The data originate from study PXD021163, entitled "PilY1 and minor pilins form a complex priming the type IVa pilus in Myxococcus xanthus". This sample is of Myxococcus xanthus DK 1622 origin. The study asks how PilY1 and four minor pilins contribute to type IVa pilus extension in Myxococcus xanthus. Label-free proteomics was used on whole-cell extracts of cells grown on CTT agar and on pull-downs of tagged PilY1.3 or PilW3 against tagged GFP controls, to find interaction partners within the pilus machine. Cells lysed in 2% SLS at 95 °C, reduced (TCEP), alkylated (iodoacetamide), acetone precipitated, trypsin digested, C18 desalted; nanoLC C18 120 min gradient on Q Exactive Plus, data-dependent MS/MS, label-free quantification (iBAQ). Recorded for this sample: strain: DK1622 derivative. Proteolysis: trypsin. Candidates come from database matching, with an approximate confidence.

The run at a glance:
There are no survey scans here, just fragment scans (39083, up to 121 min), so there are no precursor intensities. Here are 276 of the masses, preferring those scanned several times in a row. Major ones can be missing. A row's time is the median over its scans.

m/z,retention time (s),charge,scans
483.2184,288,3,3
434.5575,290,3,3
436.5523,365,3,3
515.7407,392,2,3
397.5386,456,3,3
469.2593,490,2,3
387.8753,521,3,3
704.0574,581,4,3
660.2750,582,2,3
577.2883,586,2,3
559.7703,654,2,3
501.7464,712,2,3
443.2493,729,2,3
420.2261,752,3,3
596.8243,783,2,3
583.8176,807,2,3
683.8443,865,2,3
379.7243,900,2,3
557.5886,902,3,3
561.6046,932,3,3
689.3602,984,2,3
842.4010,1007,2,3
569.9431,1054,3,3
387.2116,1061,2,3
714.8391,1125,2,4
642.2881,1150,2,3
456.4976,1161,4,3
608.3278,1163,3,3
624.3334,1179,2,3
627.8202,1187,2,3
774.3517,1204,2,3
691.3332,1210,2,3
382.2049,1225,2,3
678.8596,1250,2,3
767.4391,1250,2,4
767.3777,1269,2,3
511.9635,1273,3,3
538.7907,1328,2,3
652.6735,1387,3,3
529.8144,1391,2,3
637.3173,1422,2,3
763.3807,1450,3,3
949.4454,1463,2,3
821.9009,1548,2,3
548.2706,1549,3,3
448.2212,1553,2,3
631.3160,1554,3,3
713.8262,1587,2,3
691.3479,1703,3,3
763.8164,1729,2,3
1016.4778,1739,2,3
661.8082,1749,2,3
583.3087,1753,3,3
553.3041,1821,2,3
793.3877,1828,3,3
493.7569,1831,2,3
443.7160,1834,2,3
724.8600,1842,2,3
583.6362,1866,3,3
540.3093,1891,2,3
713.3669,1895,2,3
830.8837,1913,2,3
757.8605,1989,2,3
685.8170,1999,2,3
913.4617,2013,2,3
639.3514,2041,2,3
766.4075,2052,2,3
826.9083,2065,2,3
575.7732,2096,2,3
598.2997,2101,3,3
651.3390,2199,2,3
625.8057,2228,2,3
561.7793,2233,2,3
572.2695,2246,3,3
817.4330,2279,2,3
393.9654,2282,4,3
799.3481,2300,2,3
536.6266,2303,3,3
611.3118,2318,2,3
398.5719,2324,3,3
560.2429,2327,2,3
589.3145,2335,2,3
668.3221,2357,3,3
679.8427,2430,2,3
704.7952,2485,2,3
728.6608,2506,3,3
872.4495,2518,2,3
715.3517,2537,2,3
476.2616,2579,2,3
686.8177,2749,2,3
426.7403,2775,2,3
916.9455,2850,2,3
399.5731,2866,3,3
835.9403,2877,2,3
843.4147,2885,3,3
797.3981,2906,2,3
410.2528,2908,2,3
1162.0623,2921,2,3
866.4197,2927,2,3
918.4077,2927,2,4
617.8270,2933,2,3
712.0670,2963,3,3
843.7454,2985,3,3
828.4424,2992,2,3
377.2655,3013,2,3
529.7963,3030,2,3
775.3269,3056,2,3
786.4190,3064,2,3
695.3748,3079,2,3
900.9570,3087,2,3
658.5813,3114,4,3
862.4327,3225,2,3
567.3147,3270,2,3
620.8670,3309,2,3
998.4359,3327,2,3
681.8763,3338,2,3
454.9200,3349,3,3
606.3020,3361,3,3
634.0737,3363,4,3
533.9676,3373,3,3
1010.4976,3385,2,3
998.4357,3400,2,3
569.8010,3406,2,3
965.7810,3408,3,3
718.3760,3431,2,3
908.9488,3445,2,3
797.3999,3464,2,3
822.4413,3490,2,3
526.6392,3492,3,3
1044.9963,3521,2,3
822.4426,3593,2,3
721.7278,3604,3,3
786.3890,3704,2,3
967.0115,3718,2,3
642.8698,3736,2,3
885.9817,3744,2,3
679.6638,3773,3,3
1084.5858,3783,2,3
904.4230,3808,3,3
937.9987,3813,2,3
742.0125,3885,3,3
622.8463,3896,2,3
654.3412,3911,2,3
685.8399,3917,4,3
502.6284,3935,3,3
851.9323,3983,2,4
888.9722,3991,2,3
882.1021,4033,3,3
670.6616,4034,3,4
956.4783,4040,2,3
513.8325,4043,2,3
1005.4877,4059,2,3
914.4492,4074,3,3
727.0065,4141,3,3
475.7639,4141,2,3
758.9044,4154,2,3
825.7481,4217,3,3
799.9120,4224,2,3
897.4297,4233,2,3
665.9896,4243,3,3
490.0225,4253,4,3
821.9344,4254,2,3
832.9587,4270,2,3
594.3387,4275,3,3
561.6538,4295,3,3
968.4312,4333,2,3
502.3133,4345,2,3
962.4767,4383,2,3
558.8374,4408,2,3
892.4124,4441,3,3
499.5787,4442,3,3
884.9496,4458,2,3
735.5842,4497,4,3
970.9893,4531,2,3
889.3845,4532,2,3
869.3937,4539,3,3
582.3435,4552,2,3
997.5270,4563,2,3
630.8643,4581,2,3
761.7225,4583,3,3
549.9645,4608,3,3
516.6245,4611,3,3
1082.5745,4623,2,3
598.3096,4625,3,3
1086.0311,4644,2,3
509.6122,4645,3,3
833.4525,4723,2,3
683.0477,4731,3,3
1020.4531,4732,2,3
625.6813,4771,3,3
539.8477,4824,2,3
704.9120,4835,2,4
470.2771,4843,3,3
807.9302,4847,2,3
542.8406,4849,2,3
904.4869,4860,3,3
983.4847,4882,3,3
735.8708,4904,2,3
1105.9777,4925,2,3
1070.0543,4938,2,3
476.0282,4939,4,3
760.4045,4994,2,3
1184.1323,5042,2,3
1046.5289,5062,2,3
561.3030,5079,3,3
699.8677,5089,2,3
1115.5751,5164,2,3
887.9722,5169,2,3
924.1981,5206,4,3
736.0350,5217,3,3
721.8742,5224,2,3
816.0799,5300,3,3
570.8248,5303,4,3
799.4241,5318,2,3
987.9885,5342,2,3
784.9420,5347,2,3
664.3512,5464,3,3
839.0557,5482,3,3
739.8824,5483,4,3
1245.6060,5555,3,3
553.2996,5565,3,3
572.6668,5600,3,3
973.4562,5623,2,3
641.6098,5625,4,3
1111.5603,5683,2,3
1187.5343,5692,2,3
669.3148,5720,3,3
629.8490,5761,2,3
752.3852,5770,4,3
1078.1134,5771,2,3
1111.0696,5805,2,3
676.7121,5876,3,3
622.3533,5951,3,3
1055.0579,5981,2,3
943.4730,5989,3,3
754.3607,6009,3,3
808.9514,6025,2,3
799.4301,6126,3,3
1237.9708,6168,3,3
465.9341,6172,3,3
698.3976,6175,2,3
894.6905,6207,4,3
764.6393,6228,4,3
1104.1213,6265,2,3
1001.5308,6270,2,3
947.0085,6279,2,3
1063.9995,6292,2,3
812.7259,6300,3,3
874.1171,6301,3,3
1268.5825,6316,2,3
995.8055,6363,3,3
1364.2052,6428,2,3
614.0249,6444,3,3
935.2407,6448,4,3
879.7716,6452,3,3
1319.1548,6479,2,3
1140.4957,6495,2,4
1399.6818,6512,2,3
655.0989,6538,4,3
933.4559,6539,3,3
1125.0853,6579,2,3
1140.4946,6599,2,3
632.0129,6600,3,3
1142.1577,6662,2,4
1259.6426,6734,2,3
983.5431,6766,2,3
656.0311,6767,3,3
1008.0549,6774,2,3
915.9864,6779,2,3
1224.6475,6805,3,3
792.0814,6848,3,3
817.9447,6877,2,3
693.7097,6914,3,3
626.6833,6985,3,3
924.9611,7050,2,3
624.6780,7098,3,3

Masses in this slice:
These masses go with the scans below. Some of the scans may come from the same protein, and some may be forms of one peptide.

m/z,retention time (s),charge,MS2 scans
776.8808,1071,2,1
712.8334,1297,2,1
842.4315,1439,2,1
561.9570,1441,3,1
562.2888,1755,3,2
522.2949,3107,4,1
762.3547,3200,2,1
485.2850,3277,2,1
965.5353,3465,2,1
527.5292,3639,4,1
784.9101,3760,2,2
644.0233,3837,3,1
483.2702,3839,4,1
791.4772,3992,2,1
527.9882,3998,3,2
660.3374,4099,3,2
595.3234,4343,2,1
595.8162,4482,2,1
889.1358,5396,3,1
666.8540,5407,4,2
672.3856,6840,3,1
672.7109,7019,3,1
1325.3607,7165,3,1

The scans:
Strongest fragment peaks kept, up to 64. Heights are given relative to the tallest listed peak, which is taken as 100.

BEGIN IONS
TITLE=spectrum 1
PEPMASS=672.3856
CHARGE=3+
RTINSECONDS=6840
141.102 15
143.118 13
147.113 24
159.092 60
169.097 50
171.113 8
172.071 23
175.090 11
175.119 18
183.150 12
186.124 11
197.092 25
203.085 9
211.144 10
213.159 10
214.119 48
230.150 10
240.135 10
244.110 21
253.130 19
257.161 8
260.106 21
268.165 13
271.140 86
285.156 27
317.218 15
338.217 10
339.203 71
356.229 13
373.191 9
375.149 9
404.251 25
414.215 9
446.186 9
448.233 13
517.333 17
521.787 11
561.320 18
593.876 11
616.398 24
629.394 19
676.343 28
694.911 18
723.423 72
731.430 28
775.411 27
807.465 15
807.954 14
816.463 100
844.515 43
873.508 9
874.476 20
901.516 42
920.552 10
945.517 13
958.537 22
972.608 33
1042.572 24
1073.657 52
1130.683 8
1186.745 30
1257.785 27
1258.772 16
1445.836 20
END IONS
Peptide: VNGLWGMALTKLDVLSGLK
Match probability: 0.99
Other contenders: none found
Protein: Adenylosuccinate synthetase (purA, Q1D936)
Fragment matches: 147.113 (y1), 317.218 (y3), 404.251 (y4), 517.333 (y5), 616.398 (y6), 731.430 (y7), 844.515 (y8), 972.608 (y9), 1073.657 (y10), 1186.745 (y11), 593.876 (y11++), 1257.785 (y12), 629.394 (y12++), 694.911 (y13++), 1445.836 (y14), 723.423 (y14++), 816.463 (y15++), 901.516 (y17++), 958.537 (y18++), 214.119 (b2), 271.140 (b3), 807.465 (y15-H2O++), 807.954 (y15-NH3++), 197.092 (b2-NH3), 253.130 (b3-H2O), 186.124 (a2), 143.118 (internal GL-CO), 171.113 (internal GL), 172.071 (internal NG), 175.090 (internal MA-CO), 203.085 (internal MA), 230.150 (internal TK), 244.110 (internal WG), 260.106 (internal GMA), 285.156 (internal NGL), 373.191 (internal GMAL), 375.149 (internal WGM), 414.215 (internal GLWG), 446.186 (internal WGMA), 159.092 (immonium W)
Further peaks fit a co-eluting peptide: VLLQDFTGVPAVVDLAAMR, 3+, precursor 672.37. Ions: 175.119 (y1), 213.159 (b2), 448.233 (y4), 561.320 (y5), 676.343 (y6), 775.411 (y7), 874.476 (y8), 945.517 (y9), 1042.572 (y10)

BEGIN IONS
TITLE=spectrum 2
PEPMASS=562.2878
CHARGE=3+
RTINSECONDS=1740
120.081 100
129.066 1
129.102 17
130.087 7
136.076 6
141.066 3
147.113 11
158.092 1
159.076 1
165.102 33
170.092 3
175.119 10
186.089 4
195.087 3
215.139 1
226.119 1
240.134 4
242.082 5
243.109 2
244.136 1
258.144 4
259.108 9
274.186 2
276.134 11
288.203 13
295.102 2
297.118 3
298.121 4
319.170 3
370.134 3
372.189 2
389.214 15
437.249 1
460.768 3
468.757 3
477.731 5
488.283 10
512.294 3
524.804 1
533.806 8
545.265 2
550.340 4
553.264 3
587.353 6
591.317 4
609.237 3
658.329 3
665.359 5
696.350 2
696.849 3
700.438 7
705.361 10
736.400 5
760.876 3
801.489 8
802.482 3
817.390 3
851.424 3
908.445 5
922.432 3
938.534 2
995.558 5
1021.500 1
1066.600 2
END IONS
Peptide: FQGGNN[+0.9840]AGHTLVVGGQK
Match probability: 0.85
Other contenders: FQGGN[+0.9840]NAGHTLVVGGQK (0.10)
The site of the modification is ambiguous.
Protein: Adenylosuccinate synthetase (purA, Q1D936)
Fragment matches for the leading candidate: 147.113 (y1), 389.214 (y4), 488.283 (y5), 587.353 (y6), 700.438 (y7), 801.489 (y8), 938.534 (y9), 995.558 (y10), 1066.600 (y11), 533.806 (y11++), 591.317 (y12++), 705.361 (y15++), 276.134 (b2), 129.102 (y1-H2O), 130.087 (y1-NH3), 258.144 (y2-NH3), 372.189 (y4-NH3), 460.768 (y9-H2O++), 524.804 (y11-H2O++), 696.350 (y15-H2O++), 259.108 (b2-NH3), 760.876 (b16-H2O++), 129.066 (internal AG), 195.087 (internal GH), 215.139 (internal TL), 243.109 (internal QGG), 120.081 (immonium F)

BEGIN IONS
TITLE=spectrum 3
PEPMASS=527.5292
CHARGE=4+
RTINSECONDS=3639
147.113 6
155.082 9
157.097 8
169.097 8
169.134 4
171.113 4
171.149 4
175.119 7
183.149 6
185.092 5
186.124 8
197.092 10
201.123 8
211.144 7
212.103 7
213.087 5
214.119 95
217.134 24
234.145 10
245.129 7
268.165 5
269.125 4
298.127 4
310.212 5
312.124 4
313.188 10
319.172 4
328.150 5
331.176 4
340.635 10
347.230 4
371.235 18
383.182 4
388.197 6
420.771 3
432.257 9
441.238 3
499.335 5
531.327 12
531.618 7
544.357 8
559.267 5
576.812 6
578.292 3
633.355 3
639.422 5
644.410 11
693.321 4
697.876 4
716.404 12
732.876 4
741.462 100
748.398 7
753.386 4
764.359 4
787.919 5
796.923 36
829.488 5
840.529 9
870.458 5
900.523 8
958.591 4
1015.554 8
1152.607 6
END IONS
Peptide: VGGGPFPTELHDAIGDQLRK
Match probability: 0.99
Other contenders: none found
Protein: Adenylosuccinate synthetase (purA, Q1D936)
Fragment matches: 147.113 (y1), 544.357 (y4), 716.404 (y6), 829.488 (y7), 900.523 (y8), 1015.554 (y9), 1152.607 (y10), 576.812 (y10++), 633.355 (y11++), 697.876 (y12++), 748.398 (y13++), 796.923 (y14++), 531.618 (y14+++), 870.458 (y15++), 157.097 (b2), 214.119 (b3), 787.919 (y14-H2O++), 186.124 (a3), 212.103 (internal GGP), 269.125 (internal GGGP), 328.150 (internal PTE), 441.238 (internal PTEL), 578.292 (internal PTELH), 693.321 (internal PTELHD)
Further peaks fit a co-eluting peptide: VNVPLVLSGR, 2+, precursor 527.33. Ions: 175.119 (y1), 313.188 (b3), 319.172 (y3), 432.257 (y4), 531.327 (y5), 644.410 (y6), 741.462 (y7), 840.529 (y8)

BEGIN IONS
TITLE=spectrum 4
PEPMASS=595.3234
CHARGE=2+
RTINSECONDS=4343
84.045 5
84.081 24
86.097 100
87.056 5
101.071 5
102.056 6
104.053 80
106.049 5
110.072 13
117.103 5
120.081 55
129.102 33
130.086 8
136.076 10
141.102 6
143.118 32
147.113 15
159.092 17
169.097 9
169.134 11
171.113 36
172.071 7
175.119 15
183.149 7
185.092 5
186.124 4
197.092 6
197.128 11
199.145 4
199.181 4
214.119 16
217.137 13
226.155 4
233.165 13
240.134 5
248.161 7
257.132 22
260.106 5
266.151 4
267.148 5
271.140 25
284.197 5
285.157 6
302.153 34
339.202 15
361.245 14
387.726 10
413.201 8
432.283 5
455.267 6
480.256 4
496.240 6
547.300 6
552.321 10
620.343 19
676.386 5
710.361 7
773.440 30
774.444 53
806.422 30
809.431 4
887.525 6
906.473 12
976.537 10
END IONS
Against scan 1, the neutral mass is about 825.50 Da lighter. Shared peaks include scan 1's b2, b3 and y1. Moved by the same mass: that scan's y10 to 248.161 (y2 here), y11 to 361.245 (y3 here), y12 to 432.283 (y4 here), y14 to 620.343 (y6 here).
Peptide: VNGLWGMALTK
Match probability: 0.99
Other contenders: none found
Protein: Adenylosuccinate synthetase (purA, Q1D936)
Fragment matches: 147.113 (y1), 248.161 (y2), 361.245 (y3), 432.283 (y4), 620.343 (y6), 806.422 (y7), 976.537 (y9), 214.119 (b2), 271.140 (b3), 129.102 (y1-H2O), 130.086 (y1-NH3), 480.256 (y9-NH3++), 197.092 (b2-NH3), 186.124 (a2), 260.106 (internal GMA), 285.157 (internal NGL), 84.081 (immonium K-NH3), 86.097 (immonium L/I), 87.056 (immonium N), 104.053 (immonium M), 159.092 (immonium W)
Further peaks fit a co-eluting peptide: VALPVYPFQR, 2+, precursor 595.34. Ions: 171.113 (b2), 175.119 (y1), 284.197 (b3), 547.300 (y4), 710.361 (y5), 809.431 (y6)

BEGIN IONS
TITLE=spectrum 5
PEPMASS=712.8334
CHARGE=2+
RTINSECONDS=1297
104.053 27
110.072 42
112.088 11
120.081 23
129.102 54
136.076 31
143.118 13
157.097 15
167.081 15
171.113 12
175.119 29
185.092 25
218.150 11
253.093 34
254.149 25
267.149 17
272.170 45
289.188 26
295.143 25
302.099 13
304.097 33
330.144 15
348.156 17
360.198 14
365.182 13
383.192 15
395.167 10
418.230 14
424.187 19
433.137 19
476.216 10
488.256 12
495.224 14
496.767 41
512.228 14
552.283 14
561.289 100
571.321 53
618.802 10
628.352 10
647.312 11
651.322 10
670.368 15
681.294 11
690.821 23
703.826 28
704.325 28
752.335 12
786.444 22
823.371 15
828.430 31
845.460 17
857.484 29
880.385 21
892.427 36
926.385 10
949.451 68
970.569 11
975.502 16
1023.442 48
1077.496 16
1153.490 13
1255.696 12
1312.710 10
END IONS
Peptide: MGDEFGTTTGRPR
Match probability: 0.99
Other contenders: none found
Protein: Adenylosuccinate synthetase (purA, Q1D936)
Fragment matches: 175.119 (y1), 272.170 (y2), 845.460 (y8), 496.767 (y9++), 561.289 (y10++), 618.802 (y11++), 647.312 (y12++), 304.097 (b3), 433.137 (b4), 1153.490 (b11), 670.368 (y6-NH3), 828.430 (y8-NH3), 975.502 (y9-NH3), 488.256 (y9-NH3++), 552.283 (y10-H2O++), 703.826 (precursor-H2O++), 704.325 (precursor-NH3++), 302.099 (internal GDE), 104.053 (immonium M), 112.088 (immonium R-NH3), 120.081 (immonium F)
Further peaks fit a co-eluting peptide: HDAANTAAAGPSTLASKPTPTR, 3+, precursor 712.37. Ions: 253.093 (b2), 395.167 (b4), 571.321 (y5), 681.294 (b7), 752.335 (b8), 786.444 (y7), 823.371 (b9), 857.484 (y8), 880.385 (b10), 970.569 (y9), 1255.696 (y12)

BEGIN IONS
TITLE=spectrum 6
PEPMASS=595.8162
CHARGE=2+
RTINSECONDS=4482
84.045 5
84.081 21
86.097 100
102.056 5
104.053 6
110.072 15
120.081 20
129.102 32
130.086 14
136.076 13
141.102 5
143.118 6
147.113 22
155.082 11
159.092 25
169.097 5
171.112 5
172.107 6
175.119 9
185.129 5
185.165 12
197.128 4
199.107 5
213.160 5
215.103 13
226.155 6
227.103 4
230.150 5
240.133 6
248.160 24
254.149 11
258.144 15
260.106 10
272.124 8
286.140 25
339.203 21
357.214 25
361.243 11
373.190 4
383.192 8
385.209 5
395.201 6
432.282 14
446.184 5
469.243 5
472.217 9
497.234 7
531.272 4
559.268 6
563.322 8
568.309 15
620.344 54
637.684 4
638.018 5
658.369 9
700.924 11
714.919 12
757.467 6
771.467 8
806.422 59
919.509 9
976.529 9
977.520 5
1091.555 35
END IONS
Relative to scan 4, this peptide measures about 0.99 Da heavier. The peaks in common include scan 4's y1, y2, y3, y4, y6, y7 and y9. Moved by the same mass: scan 4's b2 to 215.103, b3 to 272.124.
Peptide: VN[+0.9840]GLWGMALTK
Match probability: 0.99
Other contenders: none found
Protein: Adenylosuccinate synthetase (purA, Q1D936)
Fragment matches: 147.113 (y1), 248.160 (y2), 361.243 (y3), 432.282 (y4), 563.322 (y5), 620.344 (y6), 806.422 (y7), 919.509 (y8), 976.529 (y9), 1091.555 (y10), 215.103 (b2), 272.124 (b3), 385.209 (b4), 129.102 (y1-H2O), 130.086 (y1-NH3), 230.150 (y2-H2O), 395.201 (y7-NH3++), 357.214 (a4), 143.118 (internal GL-CO), 171.112 (internal GL), 185.129 (internal AL), 260.106 (internal GMA), 286.140 (internal N[+0.9840]GL), 373.190 (internal GMAL), 446.184 (internal WGMA), 472.217 (internal N[+0.9840]GLW), 84.081 (immonium K-NH3), 86.097 (immonium L/I), 104.053 (immonium M), 159.092 (immonium W)

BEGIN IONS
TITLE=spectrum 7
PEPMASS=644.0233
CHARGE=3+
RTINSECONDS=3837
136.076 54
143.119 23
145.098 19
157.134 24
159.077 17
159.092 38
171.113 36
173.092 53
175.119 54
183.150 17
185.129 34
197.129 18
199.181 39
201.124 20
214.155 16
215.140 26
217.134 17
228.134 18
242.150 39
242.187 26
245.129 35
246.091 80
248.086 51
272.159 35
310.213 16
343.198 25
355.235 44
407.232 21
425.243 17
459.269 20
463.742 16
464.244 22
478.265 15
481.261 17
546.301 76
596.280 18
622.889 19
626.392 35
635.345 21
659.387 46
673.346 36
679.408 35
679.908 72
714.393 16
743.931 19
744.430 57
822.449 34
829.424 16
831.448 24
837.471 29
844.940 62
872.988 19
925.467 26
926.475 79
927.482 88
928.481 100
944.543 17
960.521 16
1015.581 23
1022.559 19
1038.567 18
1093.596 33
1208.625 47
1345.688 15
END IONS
Peptide: LKPFVHDASLYLSGQVR
Match probability: 0.99
Other contenders: none found
Protein: Adenylosuccinate synthetase (purA, Q1D936)
Fragment matches: 175.119 (y1), 459.269 (y4), 546.301 (y5), 659.387 (y6), 822.449 (y7), 1022.559 (y9), 1093.596 (y10), 1208.625 (y11), 1345.688 (y12), 673.346 (y12++), 844.940 (y15++), 242.187 (b2), 837.471 (b7), 272.159 (internal ASL), 596.280 (internal PFVHD), 136.076 (immonium Y)

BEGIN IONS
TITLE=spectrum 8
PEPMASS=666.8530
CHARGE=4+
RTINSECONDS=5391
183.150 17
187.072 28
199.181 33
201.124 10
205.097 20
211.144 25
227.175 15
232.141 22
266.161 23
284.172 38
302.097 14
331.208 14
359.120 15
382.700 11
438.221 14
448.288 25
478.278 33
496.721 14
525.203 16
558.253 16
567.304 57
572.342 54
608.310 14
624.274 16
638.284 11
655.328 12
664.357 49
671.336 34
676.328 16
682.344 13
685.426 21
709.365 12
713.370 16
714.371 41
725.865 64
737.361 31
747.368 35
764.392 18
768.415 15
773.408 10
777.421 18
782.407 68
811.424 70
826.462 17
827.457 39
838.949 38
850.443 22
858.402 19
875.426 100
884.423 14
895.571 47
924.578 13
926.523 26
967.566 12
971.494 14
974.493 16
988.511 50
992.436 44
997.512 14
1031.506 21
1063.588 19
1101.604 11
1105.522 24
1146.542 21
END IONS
Peptide: GFLKDDAQLLISDNAHVIFPWHK
Match probability: 0.99
Other contenders: none found
Protein: Adenylosuccinate synthetase (purA, Q1D936)
Fragment matches: 284.172 (y2), 567.304 (y4), 714.371 (y5), 827.457 (y6), 926.523 (y7), 1063.588 (y8), 682.344 (y11++), 725.865 (y12++), 782.407 (y13++), 838.949 (y14++), 205.097 (b2), 676.328 (b6), 747.368 (b7), 875.426 (b8), 438.221 (b8++), 988.511 (b9), 1101.604 (b10), 266.161 (y2-H2O), 773.408 (y13-H2O++), 858.402 (b8-NH3), 187.072 (internal DA), 199.181 (internal LL-CO), 201.124 (internal IS), 227.175 (internal LL), 302.097 (internal DDA)

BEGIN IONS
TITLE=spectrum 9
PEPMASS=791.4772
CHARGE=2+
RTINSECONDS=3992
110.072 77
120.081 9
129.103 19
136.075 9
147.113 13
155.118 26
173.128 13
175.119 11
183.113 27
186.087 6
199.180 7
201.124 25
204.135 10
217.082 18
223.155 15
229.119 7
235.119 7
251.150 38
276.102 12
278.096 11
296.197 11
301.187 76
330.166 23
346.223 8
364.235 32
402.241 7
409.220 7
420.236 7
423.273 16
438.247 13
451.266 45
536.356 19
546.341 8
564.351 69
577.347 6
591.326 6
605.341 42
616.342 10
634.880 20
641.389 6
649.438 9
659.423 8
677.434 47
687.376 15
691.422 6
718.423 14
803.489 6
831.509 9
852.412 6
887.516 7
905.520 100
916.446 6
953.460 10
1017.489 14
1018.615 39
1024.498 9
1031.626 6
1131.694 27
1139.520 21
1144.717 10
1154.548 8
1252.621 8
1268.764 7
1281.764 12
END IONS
Peptide: TVLHLIPSGILHPGK
Match probability: 0.99
Other contenders: none found
Protein: Adenylosuccinate synthetase (purA, Q1D936)
Fragment matches: 147.113 (y1), 204.135 (y2), 301.187 (y3), 438.247 (y4), 905.520 (y9), 1018.615 (y10), 1131.694 (y11), 1268.764 (y12), 634.880 (y12++), 691.422 (y13++), 201.124 (b2), 451.266 (b4), 564.351 (b5), 677.434 (b6), 1031.626 (b10), 1144.717 (b11), 1281.764 (b12), 641.389 (b12++), 718.423 (b14++), 129.103 (y1-H2O), 420.236 (y4-H2O), 887.516 (y9-H2O), 183.113 (b2-H2O), 296.197 (b3-H2O), 546.341 (b5-H2O), 659.423 (b6-H2O), 173.128 (a2), 423.273 (a4), 536.356 (a5), 649.438 (a6), 223.155 (internal LH-CO), 235.119 (internal HP), 251.150 (internal LH), 364.235 (internal LHL), 605.341 (internal PSGILH), 110.072 (immonium H)

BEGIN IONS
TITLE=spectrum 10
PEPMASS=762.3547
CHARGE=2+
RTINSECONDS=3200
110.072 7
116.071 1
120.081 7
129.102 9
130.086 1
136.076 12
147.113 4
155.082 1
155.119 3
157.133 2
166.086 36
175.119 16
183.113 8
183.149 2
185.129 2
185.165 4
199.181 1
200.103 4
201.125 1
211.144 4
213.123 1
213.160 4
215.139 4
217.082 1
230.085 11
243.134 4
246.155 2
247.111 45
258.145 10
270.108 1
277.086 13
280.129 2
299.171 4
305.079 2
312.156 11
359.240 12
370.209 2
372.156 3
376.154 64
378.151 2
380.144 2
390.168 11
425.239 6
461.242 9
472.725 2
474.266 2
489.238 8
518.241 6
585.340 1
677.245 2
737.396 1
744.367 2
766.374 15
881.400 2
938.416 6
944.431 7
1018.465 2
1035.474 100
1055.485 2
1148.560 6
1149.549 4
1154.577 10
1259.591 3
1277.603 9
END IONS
Peptide: VM[+15.9949]ELPGDYEDLAR
Match probability: 0.99
Other contenders: none found
Protein: Adenylosuccinate synthetase (purA, Q1D936)
Fragment matches: 175.119 (y1), 246.155 (y2), 359.240 (y3), 474.266 (y4), 766.374 (y6), 881.400 (y7), 938.416 (y8), 1035.474 (y9), 518.241 (y9++), 1148.560 (y10), 1277.603 (y11), 247.111 (b2), 376.154 (b3), 489.238 (b4), 1259.591 (y11-H2O), 183.113 (b2-CH4SO), 312.156 (b3-CH4SO), 425.239 (b4-CH4SO), 461.242 (a4), 155.082 (internal PG), 157.133 (internal LA-CO), 183.149 (internal LP-CO), 185.129 (internal LA), 211.144 (internal LP), 215.139 (internal EL-CO), 243.134 (internal EL), 270.108 (internal PGD), 277.086 (internal M[+15.9949]E), 372.156 (internal M[+15.9949]EL-H2O), 390.168 (internal M[+15.9949]EL), 677.245 (internal PGDYED), 136.076 (immonium Y)

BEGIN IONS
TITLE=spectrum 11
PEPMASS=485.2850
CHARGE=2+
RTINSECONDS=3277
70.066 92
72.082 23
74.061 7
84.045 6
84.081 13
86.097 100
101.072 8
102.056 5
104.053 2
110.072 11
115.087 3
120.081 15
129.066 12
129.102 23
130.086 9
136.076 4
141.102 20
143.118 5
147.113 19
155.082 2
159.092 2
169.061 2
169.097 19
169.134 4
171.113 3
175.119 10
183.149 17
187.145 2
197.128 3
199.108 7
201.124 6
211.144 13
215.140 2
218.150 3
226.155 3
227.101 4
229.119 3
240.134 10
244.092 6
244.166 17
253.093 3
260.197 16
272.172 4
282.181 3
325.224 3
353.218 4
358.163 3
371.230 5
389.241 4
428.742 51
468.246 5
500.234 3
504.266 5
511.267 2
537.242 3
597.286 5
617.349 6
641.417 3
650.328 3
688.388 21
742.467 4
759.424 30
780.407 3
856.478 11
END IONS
Peptide: LPAALDELK
Match probability: 0.99
Other contenders: none found
Protein: Adenylosuccinate synthetase (purA, Q1D936)
Fragment matches: 147.113 (y1), 260.197 (y2), 389.241 (y3), 504.266 (y4), 617.349 (y5), 688.388 (y6), 759.424 (y7), 856.478 (y8), 428.742 (y8++), 211.144 (b2), 282.181 (b3), 353.218 (b4), 129.102 (y1-H2O), 130.086 (y1-NH3), 371.230 (y3-H2O), 183.149 (a2), 325.224 (a4), 141.102 (internal PA-CO), 169.097 (internal PA), 201.124 (internal LD-CO), 229.119 (internal LD), 240.134 (internal PAA), 358.163 (internal LDE), 468.246 (internal PAALD), 597.286 (internal PAALDE), 70.066 (immonium P), 84.045 (immonium E-H2O), 84.081 (immonium K-NH3), 86.097 (immonium L/I), 102.056 (immonium E)

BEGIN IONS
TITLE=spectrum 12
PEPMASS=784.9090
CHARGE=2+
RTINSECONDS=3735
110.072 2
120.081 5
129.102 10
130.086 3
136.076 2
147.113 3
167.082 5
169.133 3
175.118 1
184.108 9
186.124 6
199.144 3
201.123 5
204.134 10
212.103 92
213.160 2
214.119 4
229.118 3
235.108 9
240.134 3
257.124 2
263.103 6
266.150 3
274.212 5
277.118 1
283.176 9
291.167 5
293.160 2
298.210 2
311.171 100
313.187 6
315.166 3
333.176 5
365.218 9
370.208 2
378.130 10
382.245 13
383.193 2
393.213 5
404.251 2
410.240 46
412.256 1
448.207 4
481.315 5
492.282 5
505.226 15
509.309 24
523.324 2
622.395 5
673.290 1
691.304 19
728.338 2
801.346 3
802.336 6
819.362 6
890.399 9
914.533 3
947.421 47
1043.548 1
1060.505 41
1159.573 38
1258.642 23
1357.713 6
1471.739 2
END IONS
Peptide: PNVVVIGAQWGDEGK
Match probability: 0.99
Other contenders: none found
Protein: Adenylosuccinate synthetase (purA, Q1D936)
Fragment matches: 147.113 (y1), 204.134 (y2), 333.176 (y3), 448.207 (y4), 505.226 (y5), 691.304 (y6), 819.362 (y7), 890.399 (y8), 947.421 (y9), 1060.505 (y10), 1159.573 (y11), 1258.642 (y12), 1357.713 (y13), 212.103 (b2), 311.171 (b3), 410.240 (b4), 509.309 (b5), 622.395 (b6), 129.102 (y1-H2O), 130.086 (y1-NH3), 186.124 (y2-H2O), 315.166 (y3-H2O), 673.290 (y6-H2O), 801.346 (y7-H2O), 802.336 (y7-NH3), 293.160 (b3-H2O), 393.213 (b4-NH3), 492.282 (b5-NH3), 184.108 (a2), 283.176 (a3), 382.245 (a4), 481.315 (a5), 199.144 (internal VV), 213.160 (internal VI), 214.119 (internal NV), 257.124 (internal GAQ), 298.210 (internal VVV), 313.187 (internal NVV), 370.208 (internal IGAQ), 412.256 (internal NVVV)

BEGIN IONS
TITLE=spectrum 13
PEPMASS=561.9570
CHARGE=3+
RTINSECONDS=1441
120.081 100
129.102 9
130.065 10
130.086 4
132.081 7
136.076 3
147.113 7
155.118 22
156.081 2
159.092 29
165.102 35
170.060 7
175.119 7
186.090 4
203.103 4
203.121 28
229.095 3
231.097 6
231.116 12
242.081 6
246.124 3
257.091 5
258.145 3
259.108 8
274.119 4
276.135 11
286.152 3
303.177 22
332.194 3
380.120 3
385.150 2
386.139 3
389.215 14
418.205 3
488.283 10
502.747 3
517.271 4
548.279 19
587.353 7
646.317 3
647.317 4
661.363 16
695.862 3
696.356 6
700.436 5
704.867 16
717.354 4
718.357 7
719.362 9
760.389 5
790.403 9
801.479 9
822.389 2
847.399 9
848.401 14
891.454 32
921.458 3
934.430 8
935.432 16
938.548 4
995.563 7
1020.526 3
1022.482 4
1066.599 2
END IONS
Against scan 2, the neutral mass is about 0.99 Da lighter. Recurring here: that scan's y4, y5, y6, y7, y8, y9, y10 and y11. Moved by the same mass, divided by the ion's charge: scan 2's y15++ to 704.867.
Peptide: FQGGNNAGHTLVVGGQK
Match probability: 0.99
Other contenders: none found
Protein: Adenylosuccinate synthetase (purA, Q1D936)
Fragment matches: 147.113 (y1), 332.194 (y3), 389.215 (y4), 488.283 (y5), 587.353 (y6), 700.436 (y7), 801.479 (y8), 938.548 (y9), 995.563 (y10), 1066.599 (y11), 704.867 (y15++), 276.135 (b2), 129.102 (y1-H2O), 130.086 (y1-NH3), 258.145 (y2-NH3), 695.862 (y15-H2O++), 259.108 (b2-NH3), 229.095 (internal GGN), 120.081 (immonium F)

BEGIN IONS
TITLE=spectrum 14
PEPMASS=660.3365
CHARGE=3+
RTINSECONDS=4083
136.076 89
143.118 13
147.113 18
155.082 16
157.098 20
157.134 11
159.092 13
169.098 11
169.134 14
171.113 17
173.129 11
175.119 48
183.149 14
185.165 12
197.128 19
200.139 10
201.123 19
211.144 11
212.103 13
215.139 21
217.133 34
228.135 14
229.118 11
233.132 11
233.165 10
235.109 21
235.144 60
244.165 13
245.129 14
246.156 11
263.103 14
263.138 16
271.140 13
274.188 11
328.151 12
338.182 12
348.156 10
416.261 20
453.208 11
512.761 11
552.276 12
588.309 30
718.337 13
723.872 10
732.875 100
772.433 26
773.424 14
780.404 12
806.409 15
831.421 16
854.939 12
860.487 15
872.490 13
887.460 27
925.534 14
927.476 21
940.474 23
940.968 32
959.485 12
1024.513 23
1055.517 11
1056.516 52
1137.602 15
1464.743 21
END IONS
Relative to scan 3, the neutral mass is about 128.10 Da lighter. The peaks in common include that scan's b2. Moved by the same mass: that scan's y4 to 416.261 (y3 here), y6 to 588.309 (y5 here), y8 to 772.433 (y7 here), y9 to 887.460 (y8 here), y10 to 1024.513 (y9 here).
Peptide: VGGGPFPTELHDAIGDQLR
Match probability: 0.99
Other contenders: none found
Protein: Adenylosuccinate synthetase (purA, Q1D936)
Fragment matches: 175.119 (y1), 416.261 (y3), 588.309 (y5), 772.433 (y7), 887.460 (y8), 1024.513 (y9), 512.761 (y9++), 1137.602 (y10), 1464.743 (y13), 732.875 (y13++), 806.409 (y14++), 854.939 (y15++), 940.474 (y18++), 157.098 (b2), 271.140 (b4), 723.872 (y13-H2O++), 212.103 (internal GGP), 328.151 (internal PTE), 940.968 (y18++ 13C)

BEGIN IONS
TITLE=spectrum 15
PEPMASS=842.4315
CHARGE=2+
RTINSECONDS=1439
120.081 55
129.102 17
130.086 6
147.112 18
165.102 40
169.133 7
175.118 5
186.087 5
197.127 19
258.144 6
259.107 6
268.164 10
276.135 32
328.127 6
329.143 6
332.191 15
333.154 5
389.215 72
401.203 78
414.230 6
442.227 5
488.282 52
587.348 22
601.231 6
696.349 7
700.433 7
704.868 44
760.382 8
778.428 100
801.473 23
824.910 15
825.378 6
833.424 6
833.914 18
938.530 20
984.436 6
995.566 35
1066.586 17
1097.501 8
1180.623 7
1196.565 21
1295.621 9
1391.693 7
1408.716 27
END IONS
The same neutral mass as scan 13, in a different charge state and at about the same time. Recurring here: scan 13's y5, y6, y7, y8, y9, y10, y11 and y15++.
Peptide: FQGGNNAGHTLVVGGQK
Match probability: 0.99
Other contenders: none found
Protein: Adenylosuccinate synthetase (purA, Q1D936)
Fragment matches: 147.112 (y1), 332.191 (y3), 389.215 (y4), 488.282 (y5), 587.348 (y6), 700.433 (y7), 801.473 (y8), 938.530 (y9), 995.566 (y10), 1066.586 (y11), 1180.623 (y12), 1408.716 (y15), 704.868 (y15++), 276.135 (b2), 333.154 (b3), 984.436 (b10), 1097.501 (b11), 1196.565 (b12), 1295.621 (b13), 129.102 (y1-H2O), 130.086 (y1-NH3), 258.144 (y2-NH3), 259.107 (b2-NH3), 601.231 (b6-NH3), 1391.693 (b15-H2O), 696.349 (b15-H2O++), 760.382 (b16-H2O++), 833.424 (precursor-H2O++), 833.914 (precursor-NH3++), 186.087 (internal QG), 120.081 (immonium F)

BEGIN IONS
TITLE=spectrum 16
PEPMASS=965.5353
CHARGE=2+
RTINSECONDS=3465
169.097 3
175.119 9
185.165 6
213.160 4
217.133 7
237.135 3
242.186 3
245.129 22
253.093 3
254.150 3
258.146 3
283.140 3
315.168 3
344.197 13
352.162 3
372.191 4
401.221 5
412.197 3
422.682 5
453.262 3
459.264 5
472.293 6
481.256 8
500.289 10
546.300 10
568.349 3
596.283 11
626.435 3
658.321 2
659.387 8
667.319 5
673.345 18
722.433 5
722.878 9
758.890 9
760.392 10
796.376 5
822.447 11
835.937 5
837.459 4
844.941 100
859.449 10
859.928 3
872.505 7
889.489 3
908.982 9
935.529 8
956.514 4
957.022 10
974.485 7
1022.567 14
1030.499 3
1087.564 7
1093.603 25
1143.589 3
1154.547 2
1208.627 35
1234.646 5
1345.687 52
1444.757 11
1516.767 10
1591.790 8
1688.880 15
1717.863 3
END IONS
The same neutral mass as scan 7, at another charge, but 6 min earlier. Shared peaks include scan 7's y6, y7, y9, y10, y11, y12, y12++ and y15++.
Peptide: LKPFVHDASLYLSGQVR
Match probability: 0.99
Other contenders: none found
Protein: Adenylosuccinate synthetase (purA, Q1D936)
Fragment matches: 175.119 (y1), 459.264 (y4), 546.300 (y5), 659.387 (y6), 822.447 (y7), 935.529 (y8), 1022.567 (y9), 1093.603 (y10), 1208.627 (y11), 1345.687 (y12), 673.345 (y12++), 1444.757 (y13), 722.878 (y13++), 1688.880 (y15), 844.941 (y15++), 908.982 (y16++), 242.186 (b2), 722.433 (b6), 837.459 (b7), 835.937 (y15-H2O++), 568.349 (b5-NH3), 956.514 (precursor-H2O++), 957.022 (precursor-NH3++), 217.133 (internal PF-CO), 237.135 (internal VH), 245.129 (internal PF), 253.093 (internal HD), 258.146 (internal LSG), 344.197 (internal PFV), 352.162 (internal VHD), 472.293 (internal KPFV), 481.256 (internal PFVH), 596.283 (internal PFVHD), 667.319 (internal PFVHDA)

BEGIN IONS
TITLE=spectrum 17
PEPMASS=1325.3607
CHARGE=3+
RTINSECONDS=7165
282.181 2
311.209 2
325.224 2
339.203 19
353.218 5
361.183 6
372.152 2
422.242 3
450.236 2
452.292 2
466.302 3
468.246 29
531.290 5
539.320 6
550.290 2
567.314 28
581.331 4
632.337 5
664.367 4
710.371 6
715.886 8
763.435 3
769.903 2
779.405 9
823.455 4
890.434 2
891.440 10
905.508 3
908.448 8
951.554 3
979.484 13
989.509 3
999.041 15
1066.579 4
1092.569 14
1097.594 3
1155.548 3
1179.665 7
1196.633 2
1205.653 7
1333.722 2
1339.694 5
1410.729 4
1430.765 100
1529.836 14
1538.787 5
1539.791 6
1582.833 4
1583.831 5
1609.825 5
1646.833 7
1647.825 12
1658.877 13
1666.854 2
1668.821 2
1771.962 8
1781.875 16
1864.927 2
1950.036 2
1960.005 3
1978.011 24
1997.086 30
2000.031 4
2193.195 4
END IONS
Peptide: LPAALDELKDLC[+57.0215]AQAGDPVPQLEVPQILAEFTGLGER
Match probability: 0.99
Other contenders: none found
Protein: Adenylosuccinate synthetase (purA, Q1D936)
Fragment matches: 361.183 (y3), 531.290 (y5), 632.337 (y6), 779.405 (y7), 908.448 (y8), 979.484 (y9), 1092.569 (y10), 1205.653 (y11), 1333.722 (y12), 1430.765 (y13), 715.886 (y13++), 1529.836 (y14), 1658.877 (y15), 1771.962 (y16), 1997.086 (y18), 999.041 (y18++), 2193.195 (y20), 282.181 (b3), 353.218 (b4), 466.302 (b5), 581.331 (b6), 710.371 (b7), 823.455 (b8), 951.554 (b9), 1066.579 (b10), 1179.665 (b11), 1339.694 (b12), 1410.729 (b13), 1538.787 (b14), 769.903 (b14++), 1609.825 (b15), 1666.854 (b16), 1781.875 (b17), 891.440 (b17++), 1978.011 (b19), 989.509 (b19++), 890.434 (y8-H2O), 325.224 (a4), 339.203 (internal PQL), 372.152 (internal QAGD), 422.242 (internal PVPQ), 468.246 (internal PQLE), 567.314 (internal PQLEV), 664.367 (internal PVPQLE), 1539.791 (b14 13C)

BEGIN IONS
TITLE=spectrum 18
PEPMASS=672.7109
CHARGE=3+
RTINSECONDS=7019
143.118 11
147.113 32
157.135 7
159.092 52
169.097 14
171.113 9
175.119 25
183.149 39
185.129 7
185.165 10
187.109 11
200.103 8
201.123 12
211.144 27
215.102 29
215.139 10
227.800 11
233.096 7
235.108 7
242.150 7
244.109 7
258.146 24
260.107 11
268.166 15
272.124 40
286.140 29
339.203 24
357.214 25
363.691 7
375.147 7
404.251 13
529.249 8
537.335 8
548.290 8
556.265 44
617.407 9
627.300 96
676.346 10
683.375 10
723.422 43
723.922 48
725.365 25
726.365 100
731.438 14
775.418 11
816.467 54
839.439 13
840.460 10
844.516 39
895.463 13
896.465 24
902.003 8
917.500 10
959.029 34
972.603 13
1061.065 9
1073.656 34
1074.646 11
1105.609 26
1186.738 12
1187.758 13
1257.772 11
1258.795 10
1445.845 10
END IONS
Relative to scan 1, the neutral mass is about 0.98 Da heavier. Recurring here: scan 1's y8, y9, y10, y11, y12, y14, y14++ and y15++. Shifted by that mass, divided by the ion's charge: scan 1's b3 to 272.124, y18++ to 959.029.
Peptide: VN[+0.9840]GLWGMALTKLDVLSGLK
Match probability: 0.99
Other contenders: none found
Protein: Adenylosuccinate synthetase (purA, Q1D936)
Fragment matches: 147.113 (y1), 404.251 (y4), 731.438 (y7), 844.516 (y8), 972.603 (y9), 1073.656 (y10), 537.335 (y10++), 1186.738 (y11), 1257.772 (y12), 1445.845 (y14), 723.422 (y14++), 816.467 (y15++), 959.029 (y18++), 215.102 (b2), 272.124 (b3), 357.214 (y7-H2O++), 187.109 (a2), 258.146 (internal LSG), 260.107 (internal GMA), 286.140 (internal N[+0.9840]GL), 375.147 (internal WGM), 159.092 (immonium W), 723.922 (y14++ 13C)

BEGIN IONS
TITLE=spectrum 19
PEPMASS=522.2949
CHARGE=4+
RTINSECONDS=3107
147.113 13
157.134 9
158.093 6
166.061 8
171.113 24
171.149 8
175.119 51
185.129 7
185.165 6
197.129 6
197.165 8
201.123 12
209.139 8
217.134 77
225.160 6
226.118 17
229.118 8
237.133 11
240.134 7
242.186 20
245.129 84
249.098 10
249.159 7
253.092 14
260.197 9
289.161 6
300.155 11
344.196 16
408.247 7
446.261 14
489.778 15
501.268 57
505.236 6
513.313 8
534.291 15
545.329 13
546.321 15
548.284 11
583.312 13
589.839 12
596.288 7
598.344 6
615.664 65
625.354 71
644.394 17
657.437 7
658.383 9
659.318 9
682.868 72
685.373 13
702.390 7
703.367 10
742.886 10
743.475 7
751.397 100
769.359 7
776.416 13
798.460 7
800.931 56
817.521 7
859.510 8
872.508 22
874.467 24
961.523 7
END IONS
Against scan 16, this peptide measures about 156.09 Da heavier. Shared peaks include scan 16's b2 and y1. Moved by the same mass, divided by the ion's charge: that scan's y12++ to 751.397 (y13++ here), y13++ to 800.931 (y14++ here).
Peptide: LKPFVHDASLYLSGQVRR
Match probability: 0.99
Other contenders: none found
Protein: Adenylosuccinate synthetase (purA, Q1D936)
Fragment matches: 175.119 (y1), 408.247 (y7++), 489.778 (y8++), 546.321 (y9++), 589.839 (y10++), 625.354 (y11++), 682.868 (y12++), 751.397 (y13++), 501.268 (y13+++), 800.931 (y14++), 534.291 (y14+++), 874.467 (y15++), 583.312 (y15+++), 615.664 (y16+++), 242.186 (b2), 158.093 (y1-NH3), 598.344 (y5-NH3), 685.373 (y6-NH3), 798.460 (y7-NH3), 961.523 (y8-NH3), 742.886 (y13-NH3++), 225.160 (b2-NH3), 201.123 (internal SL), 209.139 (internal VH-CO), 217.134 (internal PF-CO), 237.133 (internal VH), 245.129 (internal PF), 253.092 (internal HD), 344.196 (internal PFV)

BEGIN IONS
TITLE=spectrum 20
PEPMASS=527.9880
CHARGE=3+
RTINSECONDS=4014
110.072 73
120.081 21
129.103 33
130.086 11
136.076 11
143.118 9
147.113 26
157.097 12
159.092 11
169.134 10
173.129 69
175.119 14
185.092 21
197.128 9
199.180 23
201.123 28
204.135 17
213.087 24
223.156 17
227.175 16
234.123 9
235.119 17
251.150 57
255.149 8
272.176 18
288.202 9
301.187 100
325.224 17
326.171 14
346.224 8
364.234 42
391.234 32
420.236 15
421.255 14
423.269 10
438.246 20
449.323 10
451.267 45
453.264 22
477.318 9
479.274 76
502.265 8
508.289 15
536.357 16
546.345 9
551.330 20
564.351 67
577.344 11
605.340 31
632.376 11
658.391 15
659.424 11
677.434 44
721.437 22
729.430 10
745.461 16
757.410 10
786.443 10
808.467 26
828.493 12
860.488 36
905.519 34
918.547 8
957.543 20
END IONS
The same neutral mass as scan 9, in a different charge state and at about the same time. Recurring here: that scan's b4, b5, b6, y1, y2, y3, y4 and y9.
Peptide: TVLHLIPSGILHPGK
Match probability: 0.99
Other contenders: none found
Protein: Adenylosuccinate synthetase (purA, Q1D936)
Fragment matches: 147.113 (y1), 204.135 (y2), 301.187 (y3), 438.246 (y4), 551.330 (y5), 721.437 (y7), 808.467 (y8), 905.519 (y9), 453.264 (y9++), 201.123 (b2), 451.267 (b4), 564.351 (b5), 677.434 (b6), 918.547 (b9), 129.103 (y1-H2O), 130.086 (y1-NH3), 420.236 (y4-H2O), 546.345 (b5-H2O), 659.424 (b6-H2O), 632.376 (b12-H2O++), 173.129 (a2), 423.269 (a4), 536.357 (a5), 157.097 (internal PS-CO), 185.092 (internal PS), 199.180 (internal LI-CO), 223.156 (internal LH-CO), 227.175 (internal LI), 235.119 (internal HP), 251.150 (internal LH), 364.234 (internal LHL), 421.255 (internal GILH), 477.318 (internal LHLI), 605.340 (internal PSGILH), 110.072 (immonium H)

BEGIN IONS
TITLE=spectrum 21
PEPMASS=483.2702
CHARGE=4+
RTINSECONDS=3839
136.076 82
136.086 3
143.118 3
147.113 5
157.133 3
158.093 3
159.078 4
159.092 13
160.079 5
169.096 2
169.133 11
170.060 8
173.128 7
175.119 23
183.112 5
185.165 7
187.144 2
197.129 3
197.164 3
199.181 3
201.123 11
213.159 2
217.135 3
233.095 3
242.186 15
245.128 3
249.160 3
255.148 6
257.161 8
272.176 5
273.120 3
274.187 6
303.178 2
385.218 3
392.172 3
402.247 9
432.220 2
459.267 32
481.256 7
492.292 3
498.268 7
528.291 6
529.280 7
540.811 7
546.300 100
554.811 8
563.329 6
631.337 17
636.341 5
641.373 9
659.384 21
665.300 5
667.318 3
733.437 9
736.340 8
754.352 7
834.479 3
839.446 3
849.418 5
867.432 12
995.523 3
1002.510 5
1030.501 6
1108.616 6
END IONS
Same neutral mass as scan 7, in a different charge state and at about the same time. Shared peaks include that scan's b2, y1, y4, y5 and y6.
Peptide: LKPFVHDASLYLSGQVR
Match probability: 0.99
Other contenders: none found
Protein: Adenylosuccinate synthetase (purA, Q1D936)
Fragment matches: 175.119 (y1), 274.187 (y2), 402.247 (y3), 459.267 (y4), 546.300 (y5), 659.384 (y6), 242.186 (b2), 995.523 (b9), 498.268 (b9++), 1108.616 (b10), 554.811 (b10++), 636.341 (b11++), 158.093 (y1-NH3), 257.161 (y2-NH3), 385.218 (y3-NH3), 528.291 (y5-H2O), 641.373 (y6-H2O), 159.078 (internal AS), 173.128 (internal SL-CO), 183.112 (internal SL-H2O), 201.123 (internal SL), 217.135 (internal PF-CO), 245.128 (internal PF), 273.120 (internal SGQ), 481.256 (internal PFVH), 667.318 (internal PFVHDA), 136.076 (immonium Y)

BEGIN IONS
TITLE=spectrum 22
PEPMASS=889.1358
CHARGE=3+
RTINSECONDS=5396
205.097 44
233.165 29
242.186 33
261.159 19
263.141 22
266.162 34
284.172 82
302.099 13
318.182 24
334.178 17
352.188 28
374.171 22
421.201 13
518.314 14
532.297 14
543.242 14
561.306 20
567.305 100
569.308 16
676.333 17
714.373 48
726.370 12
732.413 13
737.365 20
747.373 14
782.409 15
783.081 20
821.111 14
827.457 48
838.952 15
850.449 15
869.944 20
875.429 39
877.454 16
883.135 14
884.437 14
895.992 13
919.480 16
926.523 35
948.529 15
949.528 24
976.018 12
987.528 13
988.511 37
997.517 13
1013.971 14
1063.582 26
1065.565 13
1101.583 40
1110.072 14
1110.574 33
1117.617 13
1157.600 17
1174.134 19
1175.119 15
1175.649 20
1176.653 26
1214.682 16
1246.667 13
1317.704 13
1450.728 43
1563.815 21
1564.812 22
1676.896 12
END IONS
Peptide: GFLKDDAQLLISDNAHVIFPWHK isolated at M+1
Match probability: 0.99
Other contenders: none found
Protein: Adenylosuccinate synthetase (purA, Q1D936)
Fragment matches: 284.172 (y2), 567.305 (y4), 714.373 (y5), 827.457 (y6), 926.523 (y7), 1063.582 (y8), 532.297 (y8++), 1450.728 (y12), 1563.815 (y13), 782.409 (y13++), 1676.896 (y14), 838.952 (y14++), 1110.072 (y19++), 783.081 (y20+++), 205.097 (b2), 318.182 (b3), 561.306 (b5), 676.333 (b6), 747.373 (b7), 875.429 (b8), 988.511 (b9), 1214.682 (b11), 869.944 (b16++), 919.480 (b17++), 976.018 (b18++), 266.162 (y2-H2O), 883.135 (precursor-NH3+++), 233.165 (internal FL-CO), 242.186 (internal LK), 261.159 (internal FL), 302.099 (internal DDA), 421.201 (internal PWH), 1110.574 (y19++ 13C), 1564.812 (y13 13C)

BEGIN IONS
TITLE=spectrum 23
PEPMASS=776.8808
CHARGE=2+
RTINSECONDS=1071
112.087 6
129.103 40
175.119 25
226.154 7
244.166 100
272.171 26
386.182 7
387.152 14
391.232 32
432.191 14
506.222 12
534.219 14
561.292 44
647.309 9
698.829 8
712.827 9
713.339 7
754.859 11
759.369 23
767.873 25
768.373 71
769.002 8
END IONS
Against scan 5, this peptide measures about 128.09 Da heavier. The peaks in common include that scan's y1, y2, y10++ and y12++. Moved by the same mass: that scan's b3 to 432.191 (b4 here).
Peptide: KMGDEFGTTTGRPR
Match probability: 0.90
Other contenders: none found
Protein: Adenylosuccinate synthetase (purA, Q1D936)
Fragment matches: 175.119 (y1), 272.171 (y2), 561.292 (y10++), 647.309 (y12++), 712.827 (y13++), 432.191 (b4), 767.873 (precursor-H2O++), 768.373 (precursor-NH3++), 112.087 (immonium R-NH3)

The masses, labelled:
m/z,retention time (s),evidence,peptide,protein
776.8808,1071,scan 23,KMGDEFGTTTGRPR,purA
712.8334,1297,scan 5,MGDEFGTTTGRPR,purA
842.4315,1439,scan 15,FQGGNNAGHTLVVGGQK,purA
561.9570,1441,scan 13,FQGGNNAGHTLVVGGQK,purA
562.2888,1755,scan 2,FQGGNN[+0.9840]AGHTLVVGGQK (site uncertain),purA
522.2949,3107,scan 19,LKPFVHDASLYLSGQVRR,purA
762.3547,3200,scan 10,VM[+15.9949]ELPGDYEDLAR,purA
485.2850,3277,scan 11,LPAALDELK,purA
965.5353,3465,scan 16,LKPFVHDASLYLSGQVR,purA
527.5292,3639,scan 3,VGGGPFPTELHDAIGDQLRK,purA
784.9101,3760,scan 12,PNVVVIGAQWGDEGK,purA
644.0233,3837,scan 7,LKPFVHDASLYLSGQVR,purA
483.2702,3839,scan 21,LKPFVHDASLYLSGQVR,purA
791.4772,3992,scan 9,TVLHLIPSGILHPGK,purA
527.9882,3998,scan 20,TVLHLIPSGILHPGK,purA
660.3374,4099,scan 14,VGGGPFPTELHDAIGDQLR,purA
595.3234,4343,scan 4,VNGLWGMALTK,purA
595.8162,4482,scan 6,VN[+0.9840]GLWGMALTK,purA
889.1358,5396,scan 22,GFLKDDAQLLISDNAHVIFPWHK isolated at M+1,purA
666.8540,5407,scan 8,GFLKDDAQLLISDNAHVIFPWHK,purA
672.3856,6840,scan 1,VNGLWGMALTKLDVLSGLK,purA
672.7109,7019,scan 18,VN[+0.9840]GLWGMALTKLDVLSGLK,purA
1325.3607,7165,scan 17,LPAALDELKDLC[+57.0215]AQAGDPVPQLEVPQILAEFTGLGER,purA

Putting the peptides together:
- Scans 1, 2, 3, 4, 5, 6, 7, 8, 9, 10, 11, 12, 13, 14, 15, 16, 17, 18, 19, 20, 21, 22 and 23: 15 peptides of Adenylosuccinate synthetase (purA, Q1D936). These scans cover residues 2-16, 33-64, 90-112, 166-220, 279-311, 327-345 and 360-372 of its 436 residues.